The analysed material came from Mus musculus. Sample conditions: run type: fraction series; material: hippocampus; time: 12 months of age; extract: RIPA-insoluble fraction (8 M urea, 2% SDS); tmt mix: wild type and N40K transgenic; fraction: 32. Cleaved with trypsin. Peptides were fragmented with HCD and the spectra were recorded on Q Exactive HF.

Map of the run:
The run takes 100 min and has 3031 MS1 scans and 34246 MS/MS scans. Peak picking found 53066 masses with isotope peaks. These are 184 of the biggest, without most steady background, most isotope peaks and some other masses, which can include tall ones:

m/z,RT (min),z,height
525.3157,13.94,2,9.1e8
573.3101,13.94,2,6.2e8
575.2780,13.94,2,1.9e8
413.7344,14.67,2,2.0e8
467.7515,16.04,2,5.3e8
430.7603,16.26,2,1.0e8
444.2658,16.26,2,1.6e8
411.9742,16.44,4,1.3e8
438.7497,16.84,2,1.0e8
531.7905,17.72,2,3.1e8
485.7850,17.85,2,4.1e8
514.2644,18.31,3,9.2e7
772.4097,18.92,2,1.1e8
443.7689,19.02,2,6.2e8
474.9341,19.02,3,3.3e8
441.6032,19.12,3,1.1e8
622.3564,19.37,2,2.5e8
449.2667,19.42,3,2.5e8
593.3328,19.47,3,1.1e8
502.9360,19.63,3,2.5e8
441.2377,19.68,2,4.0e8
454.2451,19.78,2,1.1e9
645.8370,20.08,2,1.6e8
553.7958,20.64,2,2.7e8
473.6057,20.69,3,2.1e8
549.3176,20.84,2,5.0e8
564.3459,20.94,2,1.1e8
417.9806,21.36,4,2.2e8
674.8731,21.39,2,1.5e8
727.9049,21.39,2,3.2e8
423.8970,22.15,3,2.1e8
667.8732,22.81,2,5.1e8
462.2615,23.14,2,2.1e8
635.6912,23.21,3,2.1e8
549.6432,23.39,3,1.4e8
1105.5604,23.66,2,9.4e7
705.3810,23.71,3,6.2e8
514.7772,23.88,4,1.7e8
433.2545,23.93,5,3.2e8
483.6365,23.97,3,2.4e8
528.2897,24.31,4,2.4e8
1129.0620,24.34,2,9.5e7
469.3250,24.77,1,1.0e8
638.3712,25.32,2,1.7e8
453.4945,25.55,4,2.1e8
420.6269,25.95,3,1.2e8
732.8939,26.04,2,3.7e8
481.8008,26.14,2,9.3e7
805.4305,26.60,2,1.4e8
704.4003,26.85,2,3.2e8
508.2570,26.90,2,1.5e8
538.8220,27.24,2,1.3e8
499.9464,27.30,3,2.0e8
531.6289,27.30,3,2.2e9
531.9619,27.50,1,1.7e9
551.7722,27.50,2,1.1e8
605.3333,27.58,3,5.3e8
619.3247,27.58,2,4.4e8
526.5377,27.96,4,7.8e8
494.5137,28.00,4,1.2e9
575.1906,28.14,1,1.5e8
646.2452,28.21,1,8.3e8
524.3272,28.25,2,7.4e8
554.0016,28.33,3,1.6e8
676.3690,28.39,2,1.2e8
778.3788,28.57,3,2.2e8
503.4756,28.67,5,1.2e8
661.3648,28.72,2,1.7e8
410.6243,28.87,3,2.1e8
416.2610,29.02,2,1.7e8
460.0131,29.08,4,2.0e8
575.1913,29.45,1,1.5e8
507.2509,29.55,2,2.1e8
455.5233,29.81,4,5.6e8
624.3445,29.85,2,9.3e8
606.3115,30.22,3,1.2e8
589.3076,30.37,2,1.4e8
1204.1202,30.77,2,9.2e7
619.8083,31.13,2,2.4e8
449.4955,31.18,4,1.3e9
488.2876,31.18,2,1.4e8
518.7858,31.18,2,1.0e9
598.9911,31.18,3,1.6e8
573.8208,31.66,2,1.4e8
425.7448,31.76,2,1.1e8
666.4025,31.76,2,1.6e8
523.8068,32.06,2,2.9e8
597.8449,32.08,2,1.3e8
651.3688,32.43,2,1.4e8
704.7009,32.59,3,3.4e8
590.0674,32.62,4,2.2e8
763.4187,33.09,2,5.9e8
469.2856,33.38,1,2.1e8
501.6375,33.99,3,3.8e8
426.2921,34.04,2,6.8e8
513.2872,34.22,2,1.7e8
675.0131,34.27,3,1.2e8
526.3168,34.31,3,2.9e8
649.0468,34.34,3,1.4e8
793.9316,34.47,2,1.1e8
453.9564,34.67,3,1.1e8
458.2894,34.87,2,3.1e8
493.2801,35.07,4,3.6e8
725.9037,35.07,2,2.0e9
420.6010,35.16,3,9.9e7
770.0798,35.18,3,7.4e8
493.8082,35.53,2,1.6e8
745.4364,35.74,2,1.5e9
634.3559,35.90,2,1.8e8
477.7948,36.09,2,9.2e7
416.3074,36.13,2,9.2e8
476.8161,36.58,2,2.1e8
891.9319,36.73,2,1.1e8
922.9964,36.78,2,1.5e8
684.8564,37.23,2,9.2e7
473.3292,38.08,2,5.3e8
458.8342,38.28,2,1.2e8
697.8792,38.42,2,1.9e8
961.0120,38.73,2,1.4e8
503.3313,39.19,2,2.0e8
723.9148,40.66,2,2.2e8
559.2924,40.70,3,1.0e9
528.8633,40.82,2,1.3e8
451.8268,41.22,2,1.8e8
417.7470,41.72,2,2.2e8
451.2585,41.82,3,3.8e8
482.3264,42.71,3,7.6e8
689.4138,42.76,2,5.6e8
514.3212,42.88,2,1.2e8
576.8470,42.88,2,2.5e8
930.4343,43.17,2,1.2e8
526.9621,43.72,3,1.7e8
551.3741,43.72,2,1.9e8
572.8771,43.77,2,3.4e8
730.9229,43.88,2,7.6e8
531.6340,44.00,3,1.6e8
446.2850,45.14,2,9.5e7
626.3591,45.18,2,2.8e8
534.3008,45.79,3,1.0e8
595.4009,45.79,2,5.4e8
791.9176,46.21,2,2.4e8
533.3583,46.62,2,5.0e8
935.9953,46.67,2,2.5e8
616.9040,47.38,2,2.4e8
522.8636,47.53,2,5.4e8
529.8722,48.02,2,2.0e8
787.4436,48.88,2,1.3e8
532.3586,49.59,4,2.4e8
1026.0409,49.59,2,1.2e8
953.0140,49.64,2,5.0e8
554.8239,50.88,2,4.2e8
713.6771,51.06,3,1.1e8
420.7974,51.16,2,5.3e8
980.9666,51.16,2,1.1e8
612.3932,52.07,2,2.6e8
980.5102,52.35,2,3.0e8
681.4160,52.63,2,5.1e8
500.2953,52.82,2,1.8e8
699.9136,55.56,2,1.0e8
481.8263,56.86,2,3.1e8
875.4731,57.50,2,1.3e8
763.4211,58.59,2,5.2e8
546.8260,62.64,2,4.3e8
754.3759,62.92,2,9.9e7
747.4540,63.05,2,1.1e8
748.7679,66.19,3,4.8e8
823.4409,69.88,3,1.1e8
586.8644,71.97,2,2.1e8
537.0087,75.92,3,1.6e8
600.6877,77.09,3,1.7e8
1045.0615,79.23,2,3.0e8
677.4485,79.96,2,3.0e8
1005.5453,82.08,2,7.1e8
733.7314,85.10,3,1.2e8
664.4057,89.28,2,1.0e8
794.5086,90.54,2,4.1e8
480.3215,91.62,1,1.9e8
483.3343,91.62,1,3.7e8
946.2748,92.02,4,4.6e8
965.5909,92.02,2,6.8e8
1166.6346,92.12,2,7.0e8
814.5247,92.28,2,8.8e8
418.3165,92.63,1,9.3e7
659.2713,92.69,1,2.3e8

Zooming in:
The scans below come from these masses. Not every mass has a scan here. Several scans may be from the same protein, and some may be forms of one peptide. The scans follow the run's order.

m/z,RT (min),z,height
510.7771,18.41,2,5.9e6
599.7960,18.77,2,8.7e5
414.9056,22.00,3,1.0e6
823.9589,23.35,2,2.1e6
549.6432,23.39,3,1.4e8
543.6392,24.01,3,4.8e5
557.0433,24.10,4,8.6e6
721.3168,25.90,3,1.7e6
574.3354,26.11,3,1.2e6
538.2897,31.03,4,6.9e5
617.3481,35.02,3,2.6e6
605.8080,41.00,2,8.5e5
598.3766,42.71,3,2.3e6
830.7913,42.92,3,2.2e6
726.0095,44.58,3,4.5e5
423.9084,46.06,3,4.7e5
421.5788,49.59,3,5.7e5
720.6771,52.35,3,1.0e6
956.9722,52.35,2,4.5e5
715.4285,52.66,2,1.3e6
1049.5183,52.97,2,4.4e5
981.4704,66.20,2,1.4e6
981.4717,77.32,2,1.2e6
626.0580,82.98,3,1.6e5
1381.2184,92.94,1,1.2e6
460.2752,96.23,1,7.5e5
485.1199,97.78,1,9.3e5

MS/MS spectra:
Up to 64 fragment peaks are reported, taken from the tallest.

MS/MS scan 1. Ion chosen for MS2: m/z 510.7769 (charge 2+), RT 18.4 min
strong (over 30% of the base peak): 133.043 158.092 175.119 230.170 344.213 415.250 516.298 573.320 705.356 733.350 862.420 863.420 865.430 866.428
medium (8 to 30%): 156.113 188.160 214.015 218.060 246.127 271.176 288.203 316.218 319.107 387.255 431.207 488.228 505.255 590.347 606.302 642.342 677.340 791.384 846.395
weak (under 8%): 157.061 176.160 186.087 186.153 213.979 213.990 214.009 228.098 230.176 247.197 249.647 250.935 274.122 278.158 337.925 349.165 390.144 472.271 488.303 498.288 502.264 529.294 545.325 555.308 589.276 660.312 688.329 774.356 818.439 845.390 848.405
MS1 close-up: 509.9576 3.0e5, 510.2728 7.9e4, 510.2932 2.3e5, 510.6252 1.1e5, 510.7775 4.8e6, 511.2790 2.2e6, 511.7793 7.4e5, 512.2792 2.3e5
Likeliest peptide: [TMT6plex]-NATGC[Carbamidomethyl]LR
Match probability: 99%
Close rivals: none close
Assignments: y1 (175.119), tag ion (230.170), b4 (573.320), a5 (705.356), y1-NH3 (158.092), b5 (733.350), b1 (344.213), b3 (516.298), immonium C(cam) (133.043), b2 (415.250), y2-NH3 (271.176), y6 (677.340), internal C[Carbamidomethyl]L-CO (246.127), internal GC[Carbamidomethyl] (218.060), a1 (316.218), internal TGC[Carbamidomethyl] (319.107), a2 (387.255), y4 (505.255), y2 (288.203), y3-NH3 (431.207), y5 (606.302), y4-NH3 (488.228), y5-NH3 (589.276), b4-H2O (555.308), internal C[Carbamidomethyl]L (274.122), y6-NH3 (660.312), a3 (488.303), internal ATGC[Carbamidomethyl] (390.144), b3-H2O (498.288), precursor-NH3++ (502.264), a4 (545.325)

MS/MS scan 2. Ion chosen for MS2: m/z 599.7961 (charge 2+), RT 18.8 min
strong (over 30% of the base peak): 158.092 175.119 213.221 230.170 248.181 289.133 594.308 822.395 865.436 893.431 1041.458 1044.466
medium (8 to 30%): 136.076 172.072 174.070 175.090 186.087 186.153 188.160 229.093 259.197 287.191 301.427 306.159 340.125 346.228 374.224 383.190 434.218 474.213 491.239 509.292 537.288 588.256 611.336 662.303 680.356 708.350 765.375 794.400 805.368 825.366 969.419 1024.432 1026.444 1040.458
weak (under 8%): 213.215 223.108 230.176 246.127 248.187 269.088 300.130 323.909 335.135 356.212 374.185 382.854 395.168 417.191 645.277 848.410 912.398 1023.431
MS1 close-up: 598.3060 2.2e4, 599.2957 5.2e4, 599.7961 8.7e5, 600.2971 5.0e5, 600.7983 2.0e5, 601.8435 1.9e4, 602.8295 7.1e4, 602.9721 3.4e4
Likeliest peptide: [TMT6plex]-GSYGNGGAMR
Match probability: 99%
Close rivals: none close
Assignments: y1 (175.119), tag ion (230.170), b7 (822.395), y1-NH3 (158.092), b8 (893.431), b4 (594.308), y2-NH3 (289.133), a8 (865.436), b2 (374.224), immonium Y (136.076), b5 (708.350), a2 (346.228), b3 (537.288), b1 (287.191), y7 (662.303), a7 (794.400), a3 (509.292), b6 (765.375), y6-NH3 (588.256), y8 (825.366), y4 (434.218), internal GN (172.072), b7-NH3 (805.368), a5 (680.356), y2 (306.159), internal GNG (229.093), a1 (259.197), y5 (491.239), internal GGA (186.087), y5-NH3 (474.213), y9 (912.398), internal NGGA (300.130), y4-NH3 (417.191), y7-NH3 (645.277), b2-H2O (356.212), internal YGN (335.135)

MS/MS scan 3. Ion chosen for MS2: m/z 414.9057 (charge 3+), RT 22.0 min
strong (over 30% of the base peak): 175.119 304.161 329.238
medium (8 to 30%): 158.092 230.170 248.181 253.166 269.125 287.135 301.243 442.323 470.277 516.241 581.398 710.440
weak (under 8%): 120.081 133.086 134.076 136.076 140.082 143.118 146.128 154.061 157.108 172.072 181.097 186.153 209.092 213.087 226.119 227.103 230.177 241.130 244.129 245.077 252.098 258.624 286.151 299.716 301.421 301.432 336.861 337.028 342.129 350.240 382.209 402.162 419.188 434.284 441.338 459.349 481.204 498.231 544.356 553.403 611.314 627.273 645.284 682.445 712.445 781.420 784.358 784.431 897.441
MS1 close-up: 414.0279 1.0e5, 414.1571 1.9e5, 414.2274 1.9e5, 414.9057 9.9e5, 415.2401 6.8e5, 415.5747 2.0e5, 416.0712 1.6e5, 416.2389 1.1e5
Likeliest peptide: [TMT6plex]-VIREPDER
Match probability: 99%
Close rivals: none close
Assignments: y2 (304.161), y1 (175.119), b1 (329.238), tag ion (230.170), y4 (516.241), a1 (301.243), b2 (442.323), b3-NH3 (581.398), y1-NH3 (158.092), b6++ (470.277), y2-NH3 (287.135), b4-NH3 (710.440), y3 (419.188), y2-H2O (286.151), internal EP-H2O (209.092), internal PD (213.087), internal EP (227.103), y5-H2O (627.273), y6-NH3 (784.358), y5 (645.284), b3++ (299.716), y1-H2O (157.108), internal EPD (342.129), y7-NH3 (897.441), y4-H2O (498.231), y4++ (258.624), y3-NH3 (402.162), internal DE (245.077)

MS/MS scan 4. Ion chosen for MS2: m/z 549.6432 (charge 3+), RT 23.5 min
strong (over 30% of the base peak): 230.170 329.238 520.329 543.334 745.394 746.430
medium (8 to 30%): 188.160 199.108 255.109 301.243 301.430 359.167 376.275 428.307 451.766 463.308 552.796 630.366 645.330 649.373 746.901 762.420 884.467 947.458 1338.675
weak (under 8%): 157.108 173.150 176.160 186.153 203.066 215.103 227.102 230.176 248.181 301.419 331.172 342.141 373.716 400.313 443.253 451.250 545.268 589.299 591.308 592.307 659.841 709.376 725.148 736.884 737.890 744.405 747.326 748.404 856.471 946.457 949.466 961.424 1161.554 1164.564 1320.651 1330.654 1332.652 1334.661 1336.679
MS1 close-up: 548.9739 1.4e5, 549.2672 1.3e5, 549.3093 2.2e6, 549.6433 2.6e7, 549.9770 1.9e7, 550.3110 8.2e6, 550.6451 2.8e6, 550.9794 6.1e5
Likeliest peptide: [TMT6plex]-VVDSDRPEGSK[TMT6plex]
Match probability: 99%
Close rivals: none close
Assignments: tag ion (230.170), y3 (520.329), b3 (543.334), y5 (746.430), b5 (745.394), b1 (329.238), y4 (649.373), a1 (301.243), y6++ (451.766), y8++ (552.796), b2 (428.307), b4 (630.366), y2 (463.308), y1 (376.275), internal PE-CO (199.108), b6-NH3 (884.467), internal SDR (359.167), y5++ (373.716), y6-NH3++ (443.253), internal VD (215.103), b6++ (451.250), internal PE (227.102), a2 (400.313), internal DS (203.066), y10++ (659.841)

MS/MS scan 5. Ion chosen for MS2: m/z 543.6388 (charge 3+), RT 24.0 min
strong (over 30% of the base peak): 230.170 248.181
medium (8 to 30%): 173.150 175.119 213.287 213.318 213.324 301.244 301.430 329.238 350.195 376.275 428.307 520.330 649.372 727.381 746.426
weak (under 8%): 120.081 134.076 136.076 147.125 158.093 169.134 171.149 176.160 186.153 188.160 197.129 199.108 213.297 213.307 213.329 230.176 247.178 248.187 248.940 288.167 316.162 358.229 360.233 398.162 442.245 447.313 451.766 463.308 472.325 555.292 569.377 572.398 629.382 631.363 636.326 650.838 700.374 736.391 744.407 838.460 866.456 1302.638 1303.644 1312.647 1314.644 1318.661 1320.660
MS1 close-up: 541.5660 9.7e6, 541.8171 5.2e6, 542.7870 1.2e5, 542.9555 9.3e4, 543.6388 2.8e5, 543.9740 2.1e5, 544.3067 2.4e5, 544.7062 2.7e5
Likeliest peptide: [TMT6plex]-VVD[Dehydrated]SDRPEGSK[TMT6plex]
Match probability: 40%
Close rivals: [TMT6plex]-VVDSD[Dehydrated]RPEGSK[TMT6plex] 40%; [TMT6plex]-VVDS[Dehydrated]DRPEGSK[TMT6plex] 15%
Assignments under the best match: tag ion (230.170), b1 (329.238), y3 (520.330), b5 (727.381), y5 (746.426), y1 (376.275), a1 (301.244), y4 (649.372), b2 (428.307), b6-NH3 (866.456), b6++ (442.245), y4-H2O (631.363), y6++ (451.766), y10++ (650.838), y2 (463.308), b8++ (555.292)

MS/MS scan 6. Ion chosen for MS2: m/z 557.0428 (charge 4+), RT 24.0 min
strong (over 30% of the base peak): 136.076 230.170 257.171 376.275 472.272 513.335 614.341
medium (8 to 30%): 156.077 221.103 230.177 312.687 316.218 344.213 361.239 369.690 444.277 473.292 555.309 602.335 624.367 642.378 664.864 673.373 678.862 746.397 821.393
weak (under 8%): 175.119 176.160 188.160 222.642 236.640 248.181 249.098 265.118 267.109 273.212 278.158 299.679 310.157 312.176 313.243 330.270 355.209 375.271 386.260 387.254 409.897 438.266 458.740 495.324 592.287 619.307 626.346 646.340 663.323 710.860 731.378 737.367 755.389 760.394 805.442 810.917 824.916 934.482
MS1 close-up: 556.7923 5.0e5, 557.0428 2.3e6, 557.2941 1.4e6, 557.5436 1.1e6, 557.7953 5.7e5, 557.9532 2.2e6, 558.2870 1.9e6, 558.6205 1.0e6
Likeliest peptide: [TMT6plex]-NQM[Oxidation]AEK[TMT6plex]DEYEHK[TMT6plex]
Match probability: 99%
Close rivals: none close
Assignments: y1 (376.275), tag ion (230.170), y2 (513.335), immonium Y (136.076), y2++ (257.171), b2 (472.272), b1 (344.213), y3 (642.378), b3-CH4SO (555.309), a2 (444.277), internal EK[TMT6plex]D (602.335), y3-H2O (624.367), internal K[TMT6plex]D (473.292), y3-H2O++ (312.687), a1 (316.218), internal AEK[TMT6plex]D (673.373), y4 (805.442), b4-CH4SO (626.346), b5-CH4SO (755.389), internal EH-H2O (249.098), b3 (619.307), internal EK[TMT6plex]DE (731.378), internal EH (267.109), y2-H2O (495.324), b8++ (710.860), y5 (934.482), y5-H2O++ (458.740), b7++ (646.340)

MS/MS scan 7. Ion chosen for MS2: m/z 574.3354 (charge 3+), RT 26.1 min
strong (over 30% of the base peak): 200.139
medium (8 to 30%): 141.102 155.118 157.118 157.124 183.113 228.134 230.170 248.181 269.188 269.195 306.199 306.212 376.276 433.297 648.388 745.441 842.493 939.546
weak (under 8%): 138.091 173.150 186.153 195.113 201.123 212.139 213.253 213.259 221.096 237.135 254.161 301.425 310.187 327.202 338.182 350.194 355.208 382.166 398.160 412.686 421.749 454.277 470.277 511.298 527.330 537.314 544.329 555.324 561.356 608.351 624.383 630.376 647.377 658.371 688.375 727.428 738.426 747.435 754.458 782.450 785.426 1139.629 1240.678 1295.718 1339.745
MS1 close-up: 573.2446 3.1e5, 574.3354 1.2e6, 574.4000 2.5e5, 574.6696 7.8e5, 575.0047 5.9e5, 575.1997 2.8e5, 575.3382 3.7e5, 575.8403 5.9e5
Likeliest peptide: [Acetyl]-AGPRPVVLSGPSGAGK[TMT6plex]
Match probability: 80%
Close rivals: none close
Assignments: tag ion (230.170), y2 (433.297), y6 (745.441), y1 (376.276), y5 (648.388), y4 (561.356), y4-NH3 (544.329), y5-H2O (630.376), b11++ (537.314)

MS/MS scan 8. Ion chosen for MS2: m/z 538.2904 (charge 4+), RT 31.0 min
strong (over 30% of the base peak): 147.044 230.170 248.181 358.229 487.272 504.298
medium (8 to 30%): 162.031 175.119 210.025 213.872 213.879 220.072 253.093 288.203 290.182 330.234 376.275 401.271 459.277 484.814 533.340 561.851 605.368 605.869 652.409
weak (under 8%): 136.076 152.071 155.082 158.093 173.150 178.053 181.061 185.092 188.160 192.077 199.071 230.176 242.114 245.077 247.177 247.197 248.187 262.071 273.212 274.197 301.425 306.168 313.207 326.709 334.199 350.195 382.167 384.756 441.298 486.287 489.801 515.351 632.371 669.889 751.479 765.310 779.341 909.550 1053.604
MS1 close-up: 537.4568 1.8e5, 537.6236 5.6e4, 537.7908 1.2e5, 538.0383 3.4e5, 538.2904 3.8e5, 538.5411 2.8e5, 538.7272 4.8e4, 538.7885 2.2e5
Likeliest peptide: none found

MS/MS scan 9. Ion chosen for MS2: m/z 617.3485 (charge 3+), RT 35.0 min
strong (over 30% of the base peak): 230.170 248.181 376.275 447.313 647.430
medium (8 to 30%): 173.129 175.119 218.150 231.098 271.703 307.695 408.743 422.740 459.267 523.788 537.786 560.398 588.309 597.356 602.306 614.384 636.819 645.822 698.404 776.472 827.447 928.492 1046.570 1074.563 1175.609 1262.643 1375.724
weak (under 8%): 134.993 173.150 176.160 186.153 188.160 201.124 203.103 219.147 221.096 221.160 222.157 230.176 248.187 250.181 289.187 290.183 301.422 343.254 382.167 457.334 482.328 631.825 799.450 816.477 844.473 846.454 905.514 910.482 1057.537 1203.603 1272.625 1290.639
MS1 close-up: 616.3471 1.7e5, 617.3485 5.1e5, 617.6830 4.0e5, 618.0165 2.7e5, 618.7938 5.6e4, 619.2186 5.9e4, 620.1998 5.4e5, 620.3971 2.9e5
Likeliest peptide: [TMT6plex]-LRN[Deamidated]TETEESLAK[TMT6plex]
Match probability: 99%
Close rivals: none close
Assignments: y2 (447.313), tag ion (230.170), y1 (376.275), y4 (647.430), y3 (560.398), b3-NH3 (597.356), b3++ (307.695), b5-NH3 (827.447), b7++ (537.786), b8++ (602.306), internal SL-CO (173.129), y5 (776.472), b4-NH3 (698.404), b7 (1074.563), internal TE (231.098), a7 (1046.570), b9++ (645.822), a9 (1262.643), b9-H2O++ (636.819), b6-NH3 (928.492), b5++ (422.740), a8 (1175.609), b3 (614.384), b1 (343.254), b2++ (250.181), b9-H2O (1272.625), internal SL (201.124), b8 (1203.603), b2-NH3 (482.328), b9 (1290.639), b7-NH3 (1057.537), y6 (905.514), b5 (844.473), internal TE-CO (203.103), a5 (816.477)

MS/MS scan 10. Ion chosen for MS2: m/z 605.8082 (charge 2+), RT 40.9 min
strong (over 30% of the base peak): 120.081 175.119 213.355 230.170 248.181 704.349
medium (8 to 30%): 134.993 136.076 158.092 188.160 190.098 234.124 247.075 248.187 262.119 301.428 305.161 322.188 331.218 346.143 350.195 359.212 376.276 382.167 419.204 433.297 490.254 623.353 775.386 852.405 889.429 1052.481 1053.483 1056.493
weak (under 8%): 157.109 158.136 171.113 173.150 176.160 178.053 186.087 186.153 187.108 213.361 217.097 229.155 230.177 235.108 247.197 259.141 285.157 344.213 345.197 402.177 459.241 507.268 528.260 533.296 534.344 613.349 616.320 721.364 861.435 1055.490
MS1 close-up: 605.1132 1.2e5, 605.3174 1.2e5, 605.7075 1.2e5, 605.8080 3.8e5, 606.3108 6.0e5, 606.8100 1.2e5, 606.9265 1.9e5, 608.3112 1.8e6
Likeliest peptide: [TMT6plex]-EMDVANFR
Match probability: 99%
Close rivals: none close
Assignments: y1 (175.119), tag ion (230.170), immonium F (120.081), b4 (704.349), y1-NH3 (158.092), b1 (359.212), b5 (775.386), y2-NH3 (305.161), y3-NH3 (419.204), y7 (852.405), a1 (331.218), b6 (889.429), internal NF-CO (234.124), b2 (490.254), internal MD (247.075), internal NF (262.119), internal MDV (346.143), y2 (322.188), internal AN (186.087), y4 (507.268), internal VA (171.113), y6 (721.364), internal VAN (285.157), y1-H2O (157.109), a6 (861.435)

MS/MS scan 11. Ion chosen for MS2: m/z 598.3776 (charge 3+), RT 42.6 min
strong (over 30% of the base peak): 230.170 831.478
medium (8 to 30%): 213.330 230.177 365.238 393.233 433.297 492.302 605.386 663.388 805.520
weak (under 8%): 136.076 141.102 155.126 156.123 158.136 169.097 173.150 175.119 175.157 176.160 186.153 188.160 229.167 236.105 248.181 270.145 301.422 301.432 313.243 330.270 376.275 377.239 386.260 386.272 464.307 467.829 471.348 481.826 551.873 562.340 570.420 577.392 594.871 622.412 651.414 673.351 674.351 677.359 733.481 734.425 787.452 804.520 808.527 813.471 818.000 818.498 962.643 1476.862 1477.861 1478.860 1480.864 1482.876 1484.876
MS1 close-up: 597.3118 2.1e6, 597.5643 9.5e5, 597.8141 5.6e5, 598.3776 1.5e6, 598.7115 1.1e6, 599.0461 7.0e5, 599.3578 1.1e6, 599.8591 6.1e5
Likeliest peptide: [TMT6plex]-YVLK[TMT6plex]PATEGK[TMT6plex]
Match probability: 99%
Close rivals: none close
Assignments: tag ion (230.170), y6 (831.478), b1 (393.233), b2 (492.302), y2 (433.297), b3 (605.386), a1 (365.238), y4 (663.388), a2 (464.307), y3 (562.340), y1 (376.275), y5 (734.425), b4++ (481.826), y6-H2O (813.471), internal VLK[TMT6plex] (570.420), y7++ (594.871), internal LK[TMT6plex] (471.348), immonium Y (136.076), internal PA (169.097), b4 (962.643), y8++ (651.414), a3 (577.392), internal PA-CO (141.102), internal PAT (270.145)

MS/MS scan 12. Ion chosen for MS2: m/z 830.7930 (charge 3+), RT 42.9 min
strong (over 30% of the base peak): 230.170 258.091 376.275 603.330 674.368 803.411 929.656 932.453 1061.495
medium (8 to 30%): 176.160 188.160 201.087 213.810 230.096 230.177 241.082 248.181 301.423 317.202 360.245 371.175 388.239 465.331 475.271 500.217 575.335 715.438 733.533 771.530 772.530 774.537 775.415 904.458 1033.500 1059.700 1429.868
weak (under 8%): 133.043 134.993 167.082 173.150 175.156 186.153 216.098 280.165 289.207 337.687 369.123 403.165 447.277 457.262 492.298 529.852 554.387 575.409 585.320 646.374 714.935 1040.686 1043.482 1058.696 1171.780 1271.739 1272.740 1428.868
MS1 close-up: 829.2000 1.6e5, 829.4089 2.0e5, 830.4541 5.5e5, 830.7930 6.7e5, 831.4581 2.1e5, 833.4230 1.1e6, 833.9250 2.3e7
Likeliest peptide: [TMT6plex]-SASQAEEEPC[Carbamidomethyl]LEPVK[TMT6plex]K[TMT6plex] via the M+1 peak
Match probability: 99%
Close rivals: none close
Assignments: tag ion (230.170), y4 (929.656), b8 (1061.495), b4 (603.330), b6 (803.411), b7 (932.453), b5 (674.368), internal PC[Carbamidomethyl] (258.091), y1 (376.275), y4++ (465.331), b2 (388.239), b3 (475.271), internal PC[Carbamidomethyl]-CO (230.096), b1 (317.202), y2 (733.533), internal EPC[Carbamidomethyl]L (500.217), y8++ isotope (715.438), internal PC[Carbamidomethyl]L (371.175), a8 (1033.500), a6 (775.415), internal AE (201.087), a4 (575.335), y8 isotope (1429.868), y5 isotope (1059.700), a2 (360.245), a7 (904.458), y5 (1058.696), y8++ (714.935), immonium C(cam) (133.043), a1 (289.207), internal PVK[TMT6plex] (554.387), y8 (1428.868), y6 (1171.780), b3-H2O (457.262), y5++ (529.852), a3 (447.277), b4-H2O (585.320), b8-H2O (1043.482), a5 (646.374), internal SQ (216.098), internal C[Carbamidomethyl]LE (403.165), y5-H2O (1040.686)

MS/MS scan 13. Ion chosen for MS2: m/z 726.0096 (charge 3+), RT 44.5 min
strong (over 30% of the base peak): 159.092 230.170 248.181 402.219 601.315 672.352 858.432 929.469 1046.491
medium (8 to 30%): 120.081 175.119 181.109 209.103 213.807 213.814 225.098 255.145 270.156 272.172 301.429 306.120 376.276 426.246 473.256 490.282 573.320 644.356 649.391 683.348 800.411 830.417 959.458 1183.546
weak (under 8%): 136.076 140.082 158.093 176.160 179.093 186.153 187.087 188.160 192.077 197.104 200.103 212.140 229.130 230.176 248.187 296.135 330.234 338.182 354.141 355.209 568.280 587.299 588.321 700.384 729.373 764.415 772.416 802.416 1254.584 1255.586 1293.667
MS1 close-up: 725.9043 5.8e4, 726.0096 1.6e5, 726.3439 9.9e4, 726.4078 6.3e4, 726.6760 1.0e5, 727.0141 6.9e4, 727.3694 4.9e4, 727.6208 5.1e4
Likeliest peptide: [TMT6plex]-GDAQAWAHSEFGAEAM[Oxidation]PR
Match probability: 90%
Close rivals: none close
Assignments: b5 (672.352), immonium W (159.092), b4 (601.315), tag ion (230.170), y10-CH4SO (1046.491), b6 (858.432), b7 (929.469), b2 (402.219), y2-NH3 (255.145), a5 (644.356), y4-CH4SO (426.246), y7-CH4SO (683.348), y8-CH4SO (830.417), y9-CH4SO (959.458), y1 (175.119), b3 (473.256), internal HS (225.098), y2 (272.172), a4 (573.320), internal AH (209.103), immonium F (120.081), y11-CH4SO (1183.546), internal AH-CO (181.109), y3-CH4SO (355.209), y1-NH3 (158.093), y12-CH4SO (1254.584), b9-H2O++ (568.280), internal HSE (354.141), internal HS-CO (197.104), internal AHS (296.135), internal AQ (200.103)

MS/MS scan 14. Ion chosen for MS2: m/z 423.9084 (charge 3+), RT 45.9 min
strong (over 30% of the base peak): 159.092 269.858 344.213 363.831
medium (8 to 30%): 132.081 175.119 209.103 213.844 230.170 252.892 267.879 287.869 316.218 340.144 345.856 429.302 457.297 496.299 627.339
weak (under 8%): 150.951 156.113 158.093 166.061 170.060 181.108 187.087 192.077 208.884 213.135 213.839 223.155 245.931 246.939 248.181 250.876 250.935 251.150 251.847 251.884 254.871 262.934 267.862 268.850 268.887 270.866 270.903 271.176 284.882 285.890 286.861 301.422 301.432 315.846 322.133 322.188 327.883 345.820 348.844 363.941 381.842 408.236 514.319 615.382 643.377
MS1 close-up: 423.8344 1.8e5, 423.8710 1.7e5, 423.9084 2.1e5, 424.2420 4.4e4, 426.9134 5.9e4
Likeliest peptide: [TMT6plex]-NIWMAHIR
Match probability: 99%
Close rivals: none close
Assignments: immonium W (159.092), b1 (344.213), b2 (457.297), a2 (429.302), y1 (175.119), tag ion (230.170), y4 (496.299), internal MAH (340.144), y5 (627.339), a1 (316.218), y3-NH3 (408.236), b3 (643.377), y2-NH3 (271.176), internal AHI (322.188), y1-NH3 (158.093), y3++ (213.135), a3 (615.382)

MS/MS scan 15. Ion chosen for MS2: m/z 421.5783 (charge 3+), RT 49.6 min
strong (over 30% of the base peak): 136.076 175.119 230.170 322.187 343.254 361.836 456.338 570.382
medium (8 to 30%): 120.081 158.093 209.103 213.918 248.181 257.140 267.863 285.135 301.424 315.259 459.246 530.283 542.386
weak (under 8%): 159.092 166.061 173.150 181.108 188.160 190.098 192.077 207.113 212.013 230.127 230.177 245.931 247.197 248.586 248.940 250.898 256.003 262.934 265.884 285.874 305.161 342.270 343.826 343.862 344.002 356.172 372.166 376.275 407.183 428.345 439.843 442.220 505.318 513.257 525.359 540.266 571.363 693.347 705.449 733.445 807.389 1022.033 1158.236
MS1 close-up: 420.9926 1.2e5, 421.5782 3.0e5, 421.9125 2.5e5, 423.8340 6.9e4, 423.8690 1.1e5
Likeliest peptide: [TMT6plex]-ILNYAHFR
Match probability: 99%
Close rivals: none close
Assignments: immonium Y (136.076), b1 (343.254), tag ion (230.170), b3 (570.382), b2 (456.338), y1 (175.119), y2 (322.187), y3 (459.246), a1 (315.259), y4 (530.283), internal AH (209.103), internal HF (285.135), immonium F (120.081), internal HF-CO (257.140), a3 (542.386), y1-NH3 (158.093), a4 (705.449), y3-NH3 (442.220), y2-NH3 (305.161), internal AH-CO (181.108), internal YAH (372.166), y3++ (230.127), internal AHF (356.172), a2 (428.345), b4 (733.445), y6 (807.389), y4-NH3 (513.257), y5 (693.347)

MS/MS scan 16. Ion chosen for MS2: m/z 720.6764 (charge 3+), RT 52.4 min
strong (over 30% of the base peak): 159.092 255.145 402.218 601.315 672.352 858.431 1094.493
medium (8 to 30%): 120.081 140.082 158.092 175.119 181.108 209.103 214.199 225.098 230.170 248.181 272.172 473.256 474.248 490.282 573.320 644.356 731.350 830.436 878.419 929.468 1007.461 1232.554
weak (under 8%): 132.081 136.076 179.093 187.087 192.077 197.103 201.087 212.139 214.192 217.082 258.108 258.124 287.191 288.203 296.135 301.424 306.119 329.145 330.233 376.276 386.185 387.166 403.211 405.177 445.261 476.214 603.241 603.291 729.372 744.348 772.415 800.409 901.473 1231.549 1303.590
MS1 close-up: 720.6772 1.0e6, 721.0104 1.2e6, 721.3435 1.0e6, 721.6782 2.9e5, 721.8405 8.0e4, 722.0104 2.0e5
Relative to scan 13, the neutral mass is about 16.00 Da lighter. Recurring here: that scan's b2, b3, b4, b5, b6, b7, y1 and y2.
Likeliest peptide: [TMT6plex]-GDAQAWAHSEFGAEAMPR
Match probability: 99%
Close rivals: none close
Assignments: immonium W (159.092), b5 (672.352), b4 (601.315), y2-NH3 (255.145), b6 (858.431), b2 (402.218), y10 (1094.493), a5 (644.356), b7 (929.468), y4 (474.248), tag ion (230.170), y8 (878.419), y2 (272.172), b3 (473.256), y1 (175.119), a6 (830.436), a4 (573.320), internal AH (209.103), internal HS (225.098), y7 (731.350), y9 (1007.461), y11 isotope (1232.554), internal AH-CO (181.108), immonium F (120.081), y1-NH3 (158.092), y11 (1231.549), internal AE (201.087), b1 (287.191), a3 (445.261), internal GAE (258.108), internal EFGA (405.177), a7 (901.473), internal AW (258.124), internal HS-CO (197.103), y3-NH3 (386.185), y3 (403.211), internal SE (217.082), internal AHS (296.135), y5 (603.291), internal GAEA (329.145)

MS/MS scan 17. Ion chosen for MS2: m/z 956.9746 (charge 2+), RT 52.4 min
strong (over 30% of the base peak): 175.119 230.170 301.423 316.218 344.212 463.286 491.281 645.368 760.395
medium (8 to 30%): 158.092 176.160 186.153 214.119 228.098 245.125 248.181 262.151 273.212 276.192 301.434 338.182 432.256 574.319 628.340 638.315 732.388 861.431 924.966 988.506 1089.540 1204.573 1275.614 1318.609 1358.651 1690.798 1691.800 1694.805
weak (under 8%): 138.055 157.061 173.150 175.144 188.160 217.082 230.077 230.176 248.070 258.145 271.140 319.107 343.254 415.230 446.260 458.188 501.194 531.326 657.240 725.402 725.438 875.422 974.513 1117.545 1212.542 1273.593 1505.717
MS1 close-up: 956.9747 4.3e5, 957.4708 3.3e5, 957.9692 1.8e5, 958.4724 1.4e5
Likeliest peptide: [TMT6plex]-NFM[Oxidation]ASELDDNVGLSR
Match probability: 90%
Close rivals: none close
Assignments: y6 (645.368), tag ion (230.170), a2 (463.286), b1 (344.212), y1 (175.119), y7 (760.395), b2 (491.281), a1 (316.218), b3-CH4SO (574.319), y2-NH3 (245.125), b6-CH4SO (861.431), y1-NH3 (158.092), y11 (1204.573), y13-CH4SO (1358.651), precursor-CH4SO++ (924.966), y12 (1275.614), y4 (432.256), b3 (638.315), b10-CH4SO (1318.609), b5-CH4SO (732.388), y9 (988.506), y2 (262.151), internal NV (214.119), b8-CH4SO (1089.540), y6-NH3 (628.340), y10 (1117.545), y5 (531.326), y4-NH3 (415.230), b7-CH4SO (974.513), y8 (875.422), internal GLS (258.145), internal NVG (271.140), y14-CH4SO (1505.717), internal DN (230.077), internal SE (217.082), internal LDDN (458.188)

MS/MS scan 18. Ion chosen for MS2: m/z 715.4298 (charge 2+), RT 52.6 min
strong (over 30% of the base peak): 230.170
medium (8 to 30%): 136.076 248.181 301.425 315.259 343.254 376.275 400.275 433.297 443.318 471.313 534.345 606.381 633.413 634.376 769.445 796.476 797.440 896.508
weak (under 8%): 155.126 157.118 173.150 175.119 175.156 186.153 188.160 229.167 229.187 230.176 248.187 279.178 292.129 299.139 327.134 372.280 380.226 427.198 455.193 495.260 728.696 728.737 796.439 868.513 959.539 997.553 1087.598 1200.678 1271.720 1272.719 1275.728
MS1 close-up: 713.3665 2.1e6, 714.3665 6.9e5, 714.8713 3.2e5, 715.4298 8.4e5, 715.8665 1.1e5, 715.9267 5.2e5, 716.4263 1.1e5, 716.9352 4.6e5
Likeliest peptide: [TMT6plex]-LGAYYVTGK[TMT6plex]
Match probability: 99%
Close rivals: none close
Assignments: tag ion (230.170), b3 (471.313), b4 (634.376), y3 (534.345), b5 (797.440), b2 (400.275), a1 (315.259), a3 (443.318), b1 (343.254), immonium Y (136.076), y2 (433.297), y4 (633.413), a4 (606.381), y5 (796.476), a5 (769.445), y1 (376.275), b6 (896.508), y8 (1087.598), internal GAY (292.129), y6 (959.539), internal YY-CO (299.139), b7 (997.553), a6 (868.513), internal GAYY (455.193), internal YY (327.134), a2 (372.280)

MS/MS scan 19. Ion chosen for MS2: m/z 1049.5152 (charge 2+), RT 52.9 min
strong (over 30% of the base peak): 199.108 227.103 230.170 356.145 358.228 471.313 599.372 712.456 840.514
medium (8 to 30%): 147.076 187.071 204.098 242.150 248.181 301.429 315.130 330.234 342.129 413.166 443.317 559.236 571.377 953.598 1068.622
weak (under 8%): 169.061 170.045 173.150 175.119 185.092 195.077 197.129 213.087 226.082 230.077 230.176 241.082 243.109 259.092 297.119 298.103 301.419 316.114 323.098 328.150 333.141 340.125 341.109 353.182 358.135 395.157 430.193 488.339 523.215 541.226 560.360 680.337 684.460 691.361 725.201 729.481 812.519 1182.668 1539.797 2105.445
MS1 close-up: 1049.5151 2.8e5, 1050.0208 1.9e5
Likeliest peptide: [TMT6plex]-QLQIQIDNQNDPEEGQ
Match probability: 99%
Close rivals: none close
Assignments: b3 (599.372), internal PE (227.103), b5 (840.514), b1 (358.228), tag ion (230.170), b4 (712.456), b2 (471.313), internal PE-CO (199.108), internal PEE (356.145), y5 (559.236), y1 (147.076), a3 (571.377), b7 (1068.622), y2 (204.098), internal PEEG (413.166), y2-NH3 (187.071), a2 (443.317), internal DPE (342.129), a1 (330.234), internal LQ (242.150), y3-H2O (315.130), b6 (953.598), y5-H2O (541.226), a4 (684.460), internal DP (213.087), internal DNQ (358.135), a5 (812.519), internal DP-CO (185.092), internal EE (259.092), y3-NH3 (316.114), internal DN (230.077), y3 (333.141), internal EE-H2O (241.082), b8 (1182.668), internal NQ (243.109), b11 (1539.797)

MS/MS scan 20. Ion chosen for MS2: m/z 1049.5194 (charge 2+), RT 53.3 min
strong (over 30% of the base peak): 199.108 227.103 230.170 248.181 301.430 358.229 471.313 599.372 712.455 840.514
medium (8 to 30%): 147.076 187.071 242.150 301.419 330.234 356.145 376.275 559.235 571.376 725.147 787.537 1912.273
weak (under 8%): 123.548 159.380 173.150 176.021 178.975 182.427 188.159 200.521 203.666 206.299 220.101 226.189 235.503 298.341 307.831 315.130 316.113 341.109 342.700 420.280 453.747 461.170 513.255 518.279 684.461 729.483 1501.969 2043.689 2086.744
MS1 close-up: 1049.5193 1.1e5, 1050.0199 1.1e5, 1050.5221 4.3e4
The same precursor as scan 19 and at about the same time. Recurring here: that scan's b1, b2, b3, b4, b5, y1 and y5.
Likeliest peptide: [TMT6plex]-QLQIQIDNQNDPEEGQ
Match probability: 90%
Close rivals: none close
Assignments: b3 (599.372), b5 (840.514), tag ion (230.170), internal PE (227.103), internal PE-CO (199.108), b1 (358.229), b4 (712.455), b2 (471.313), y1 (147.076), internal PEE (356.145), y5 (559.235), a1 (330.234), internal LQ (242.150), y2-NH3 (187.071), a3 (571.376), y3-H2O (315.130), y3-NH3 (316.113), a4 (684.461)

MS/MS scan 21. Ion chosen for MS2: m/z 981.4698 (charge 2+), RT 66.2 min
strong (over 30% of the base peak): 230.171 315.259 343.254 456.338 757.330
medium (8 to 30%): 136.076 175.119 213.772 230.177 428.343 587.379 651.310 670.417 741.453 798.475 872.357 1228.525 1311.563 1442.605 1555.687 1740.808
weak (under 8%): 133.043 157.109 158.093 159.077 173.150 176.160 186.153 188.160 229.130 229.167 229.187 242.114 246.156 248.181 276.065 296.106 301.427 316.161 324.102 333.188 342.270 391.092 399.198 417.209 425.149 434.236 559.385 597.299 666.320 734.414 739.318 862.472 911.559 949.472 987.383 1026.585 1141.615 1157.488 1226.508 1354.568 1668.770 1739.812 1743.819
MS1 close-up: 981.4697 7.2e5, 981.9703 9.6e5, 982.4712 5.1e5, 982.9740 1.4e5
Likeliest peptide: [TMT6plex]-LLMM[Oxidation]AGIDDC[Carbamidomethyl]YTSAR
Match probability: 99%
Close rivals: none close
Assignments: tag ion (230.171), b1 (343.254), b2 (456.338), y6 (757.330), a1 (315.259), y7 (872.357), y1 (175.119), b3 (587.379), b6-CH4SO (798.475), immonium Y (136.076), a2 (428.343), b4-CH4SO (670.417), y11 (1228.525), y12-CH4SO (1311.563), y13-CH4SO (1442.605), y14-CH4SO (1555.687), b5-CH4SO (741.453), b9-CH4SO (1141.615), y4 (434.236), y1-NH3 (158.093), precursor-CH4SO++ (949.472), y3 (333.188), b8-CH4SO (1026.585), y10 (1157.488), y4-NH3 (417.209), y5 (597.299), y2-NH3 (229.130), b4 (734.414), y2 (246.156), immonium C(cam) (133.043), internal C[Carbamidomethyl]YT (425.149), y3-NH3 (316.161), internal DDC[Carbamidomethyl] (391.092), y8 (987.383), internal C[Carbamidomethyl]Y-CO (296.106), internal C[Carbamidomethyl]Y (324.102), y6-H2O (739.318), b7-CH4SO (911.559), internal SA (159.077), internal DC[Carbamidomethyl] (276.065), b6 (862.472), y1-H2O (157.109), a3 (559.385)

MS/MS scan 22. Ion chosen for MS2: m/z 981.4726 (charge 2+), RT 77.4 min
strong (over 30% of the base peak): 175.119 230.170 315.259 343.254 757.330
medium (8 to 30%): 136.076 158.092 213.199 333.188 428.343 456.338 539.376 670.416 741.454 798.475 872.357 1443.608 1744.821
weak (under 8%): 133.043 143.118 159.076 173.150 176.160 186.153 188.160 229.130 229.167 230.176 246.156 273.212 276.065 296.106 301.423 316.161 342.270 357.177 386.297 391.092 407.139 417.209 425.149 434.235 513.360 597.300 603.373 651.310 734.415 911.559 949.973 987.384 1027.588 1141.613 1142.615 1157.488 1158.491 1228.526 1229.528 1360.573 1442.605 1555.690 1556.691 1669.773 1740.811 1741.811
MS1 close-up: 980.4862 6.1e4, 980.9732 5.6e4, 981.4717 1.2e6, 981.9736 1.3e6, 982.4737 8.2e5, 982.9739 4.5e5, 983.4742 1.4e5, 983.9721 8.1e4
The same precursor as scan 21, but 11 min later. A modification may sit on another residue here, which would move the fragments between the two sites. Recurring here: that scan's y3, y4, y5, y6, y7, y8, y10 and y11.
Likeliest peptide: [TMT6plex]-LLM[Oxidation]MAGIDDC[Carbamidomethyl]YTSAR
Match probability: 95%
Close rivals: none close
Assignments: tag ion (230.170), b1 (343.254), y6 (757.330), a1 (315.259), y1 (175.119), b2 (456.338), y7 (872.357), b3-CH4SO (539.376), immonium Y (136.076), a2 (428.343), b6-CH4SO (798.475), b4-CH4SO (670.416), y3 (333.188), y1-NH3 (158.092), b5-CH4SO (741.454), y2-NH3 (229.130), y2 (246.156), y10 isotope (1158.491), immonium C(cam) (133.043), y10 (1157.488), y4-NH3 (417.209), y4 (434.235), y11 (1228.526), y5 (597.300), b3 (603.373), y3-NH3 (316.161), y13-CH4SO (1442.605), internal C[Carbamidomethyl]YT (425.149), internal SA (159.076), y14-CH4SO (1555.690), b7-CH4SO (911.559), y8 (987.384), b9-CH4SO (1141.613), internal AGID (357.177), internal DDC[Carbamidomethyl] (391.092), b4 (734.415), internal M[Oxidation]MAG (407.139), internal DC[Carbamidomethyl] (276.065)

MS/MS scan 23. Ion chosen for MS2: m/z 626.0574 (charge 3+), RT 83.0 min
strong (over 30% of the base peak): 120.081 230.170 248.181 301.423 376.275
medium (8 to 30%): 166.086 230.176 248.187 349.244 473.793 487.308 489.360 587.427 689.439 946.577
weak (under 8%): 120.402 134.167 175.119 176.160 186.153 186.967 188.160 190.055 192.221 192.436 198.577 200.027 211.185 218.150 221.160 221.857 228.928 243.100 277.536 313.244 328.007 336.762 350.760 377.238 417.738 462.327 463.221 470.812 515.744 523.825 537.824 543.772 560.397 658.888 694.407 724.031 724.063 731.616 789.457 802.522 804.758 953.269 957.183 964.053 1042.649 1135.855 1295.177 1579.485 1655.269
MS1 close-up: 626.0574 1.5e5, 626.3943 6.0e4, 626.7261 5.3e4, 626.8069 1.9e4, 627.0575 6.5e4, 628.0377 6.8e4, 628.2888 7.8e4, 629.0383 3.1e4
Likeliest peptide: [TMT6plex]-K[TMT6plex]LMDQLEALK[TMT6plex]
Match probability: 99%
Close rivals: none close
Assignments: tag ion (230.170), y1 (376.275), b4++ (473.793), y4 (689.439), y2 (489.360), b4 (946.577), b1 (587.427), y3 (560.397), b5++ (537.824), b2++ (350.760), y5 (802.522), b8++ (694.407), b7++ (658.888)

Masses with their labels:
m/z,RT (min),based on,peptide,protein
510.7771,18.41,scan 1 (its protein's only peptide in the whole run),[TMT6plex]-NATGC[Carbamidomethyl]LR,Ctnnd2 (or a close relative) (rests on one peptide)
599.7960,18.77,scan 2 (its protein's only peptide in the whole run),[TMT6plex]-GSYGNGGAMR,Adprs (rests on one peptide)
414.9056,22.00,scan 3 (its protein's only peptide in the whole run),[TMT6plex]-VIREPDER,Spata6l (rests on one peptide)
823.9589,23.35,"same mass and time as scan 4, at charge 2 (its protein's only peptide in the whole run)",[TMT6plex]-VVDSDRPEGSK[TMT6plex],Cdh13 (rests on one peptide)
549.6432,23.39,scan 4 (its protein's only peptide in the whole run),[TMT6plex]-VVDSDRPEGSK[TMT6plex],Cdh13 (rests on one peptide)
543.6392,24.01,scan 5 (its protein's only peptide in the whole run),[TMT6plex]-VVD[Dehydrated]SDRPEGSK[TMT6plex] (site uncertain),Cdh13 (rests on one peptide)
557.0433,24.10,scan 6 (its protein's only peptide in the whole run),[TMT6plex]-NQM[Oxidation]AEK[TMT6plex]DEYEHK[TMT6plex],Hspa2 (rests on one peptide)
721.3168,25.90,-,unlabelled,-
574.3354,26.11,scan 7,[Acetyl]-AGPRPVVLSGPSGAGK[TMT6plex] (uncertain),"Guk1, if the peptide is right"
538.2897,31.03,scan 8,unlabelled,-
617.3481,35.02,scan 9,[TMT6plex]-LRN[Deamidated]TETEESLAK[TMT6plex],Guk1
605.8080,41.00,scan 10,[TMT6plex]-EMDVANFR,Pald1
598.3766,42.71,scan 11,[TMT6plex]-YVLK[TMT6plex]PATEGK[TMT6plex],Atad3a
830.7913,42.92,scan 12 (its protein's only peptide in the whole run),[TMT6plex]-SASQAEEEPC[Carbamidomethyl]LEPVK[TMT6plex]K[TMT6plex] via the M+1 peak,Cacnb2 (rests on one peptide)
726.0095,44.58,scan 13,[TMT6plex]-GDAQAWAHSEFGAEAM[Oxidation]PR,Gprasp2
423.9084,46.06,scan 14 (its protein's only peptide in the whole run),[TMT6plex]-NIWMAHIR,Arhgef18 (rests on one peptide)
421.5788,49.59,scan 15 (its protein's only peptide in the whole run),[TMT6plex]-ILNYAHFR,Cers4 (rests on one peptide)
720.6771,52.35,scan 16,[TMT6plex]-GDAQAWAHSEFGAEAMPR,Gprasp2
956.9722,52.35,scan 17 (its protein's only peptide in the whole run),[TMT6plex]-NFM[Oxidation]ASELDDNVGLSR,Adgrb3 (rests on one peptide)
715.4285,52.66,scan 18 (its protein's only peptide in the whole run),[TMT6plex]-LGAYYVTGK[TMT6plex],Coa7 (rests on one peptide)
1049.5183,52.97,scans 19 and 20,[TMT6plex]-QLQIQIDNQNDPEEGQ,Gprasp2
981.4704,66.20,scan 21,[TMT6plex]-LLMM[Oxidation]AGIDDC[Carbamidomethyl]YTSAR,Rps2
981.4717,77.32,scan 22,[TMT6plex]-LLM[Oxidation]MAGIDDC[Carbamidomethyl]YTSAR,Rps2
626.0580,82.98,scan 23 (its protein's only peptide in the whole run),[TMT6plex]-K[TMT6plex]LMDQLEALK[TMT6plex],Vta1 (rests on one peptide)
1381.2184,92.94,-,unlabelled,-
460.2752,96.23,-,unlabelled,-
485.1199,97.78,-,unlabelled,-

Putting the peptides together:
- Scans 13, 16, 19 and 20: 2 peptides of G-protein coupled receptor-associated sorting protein 2 (Gprasp2, Q8BUY8). These scans cover residues 121-138 and 811-826 of its 826 residues.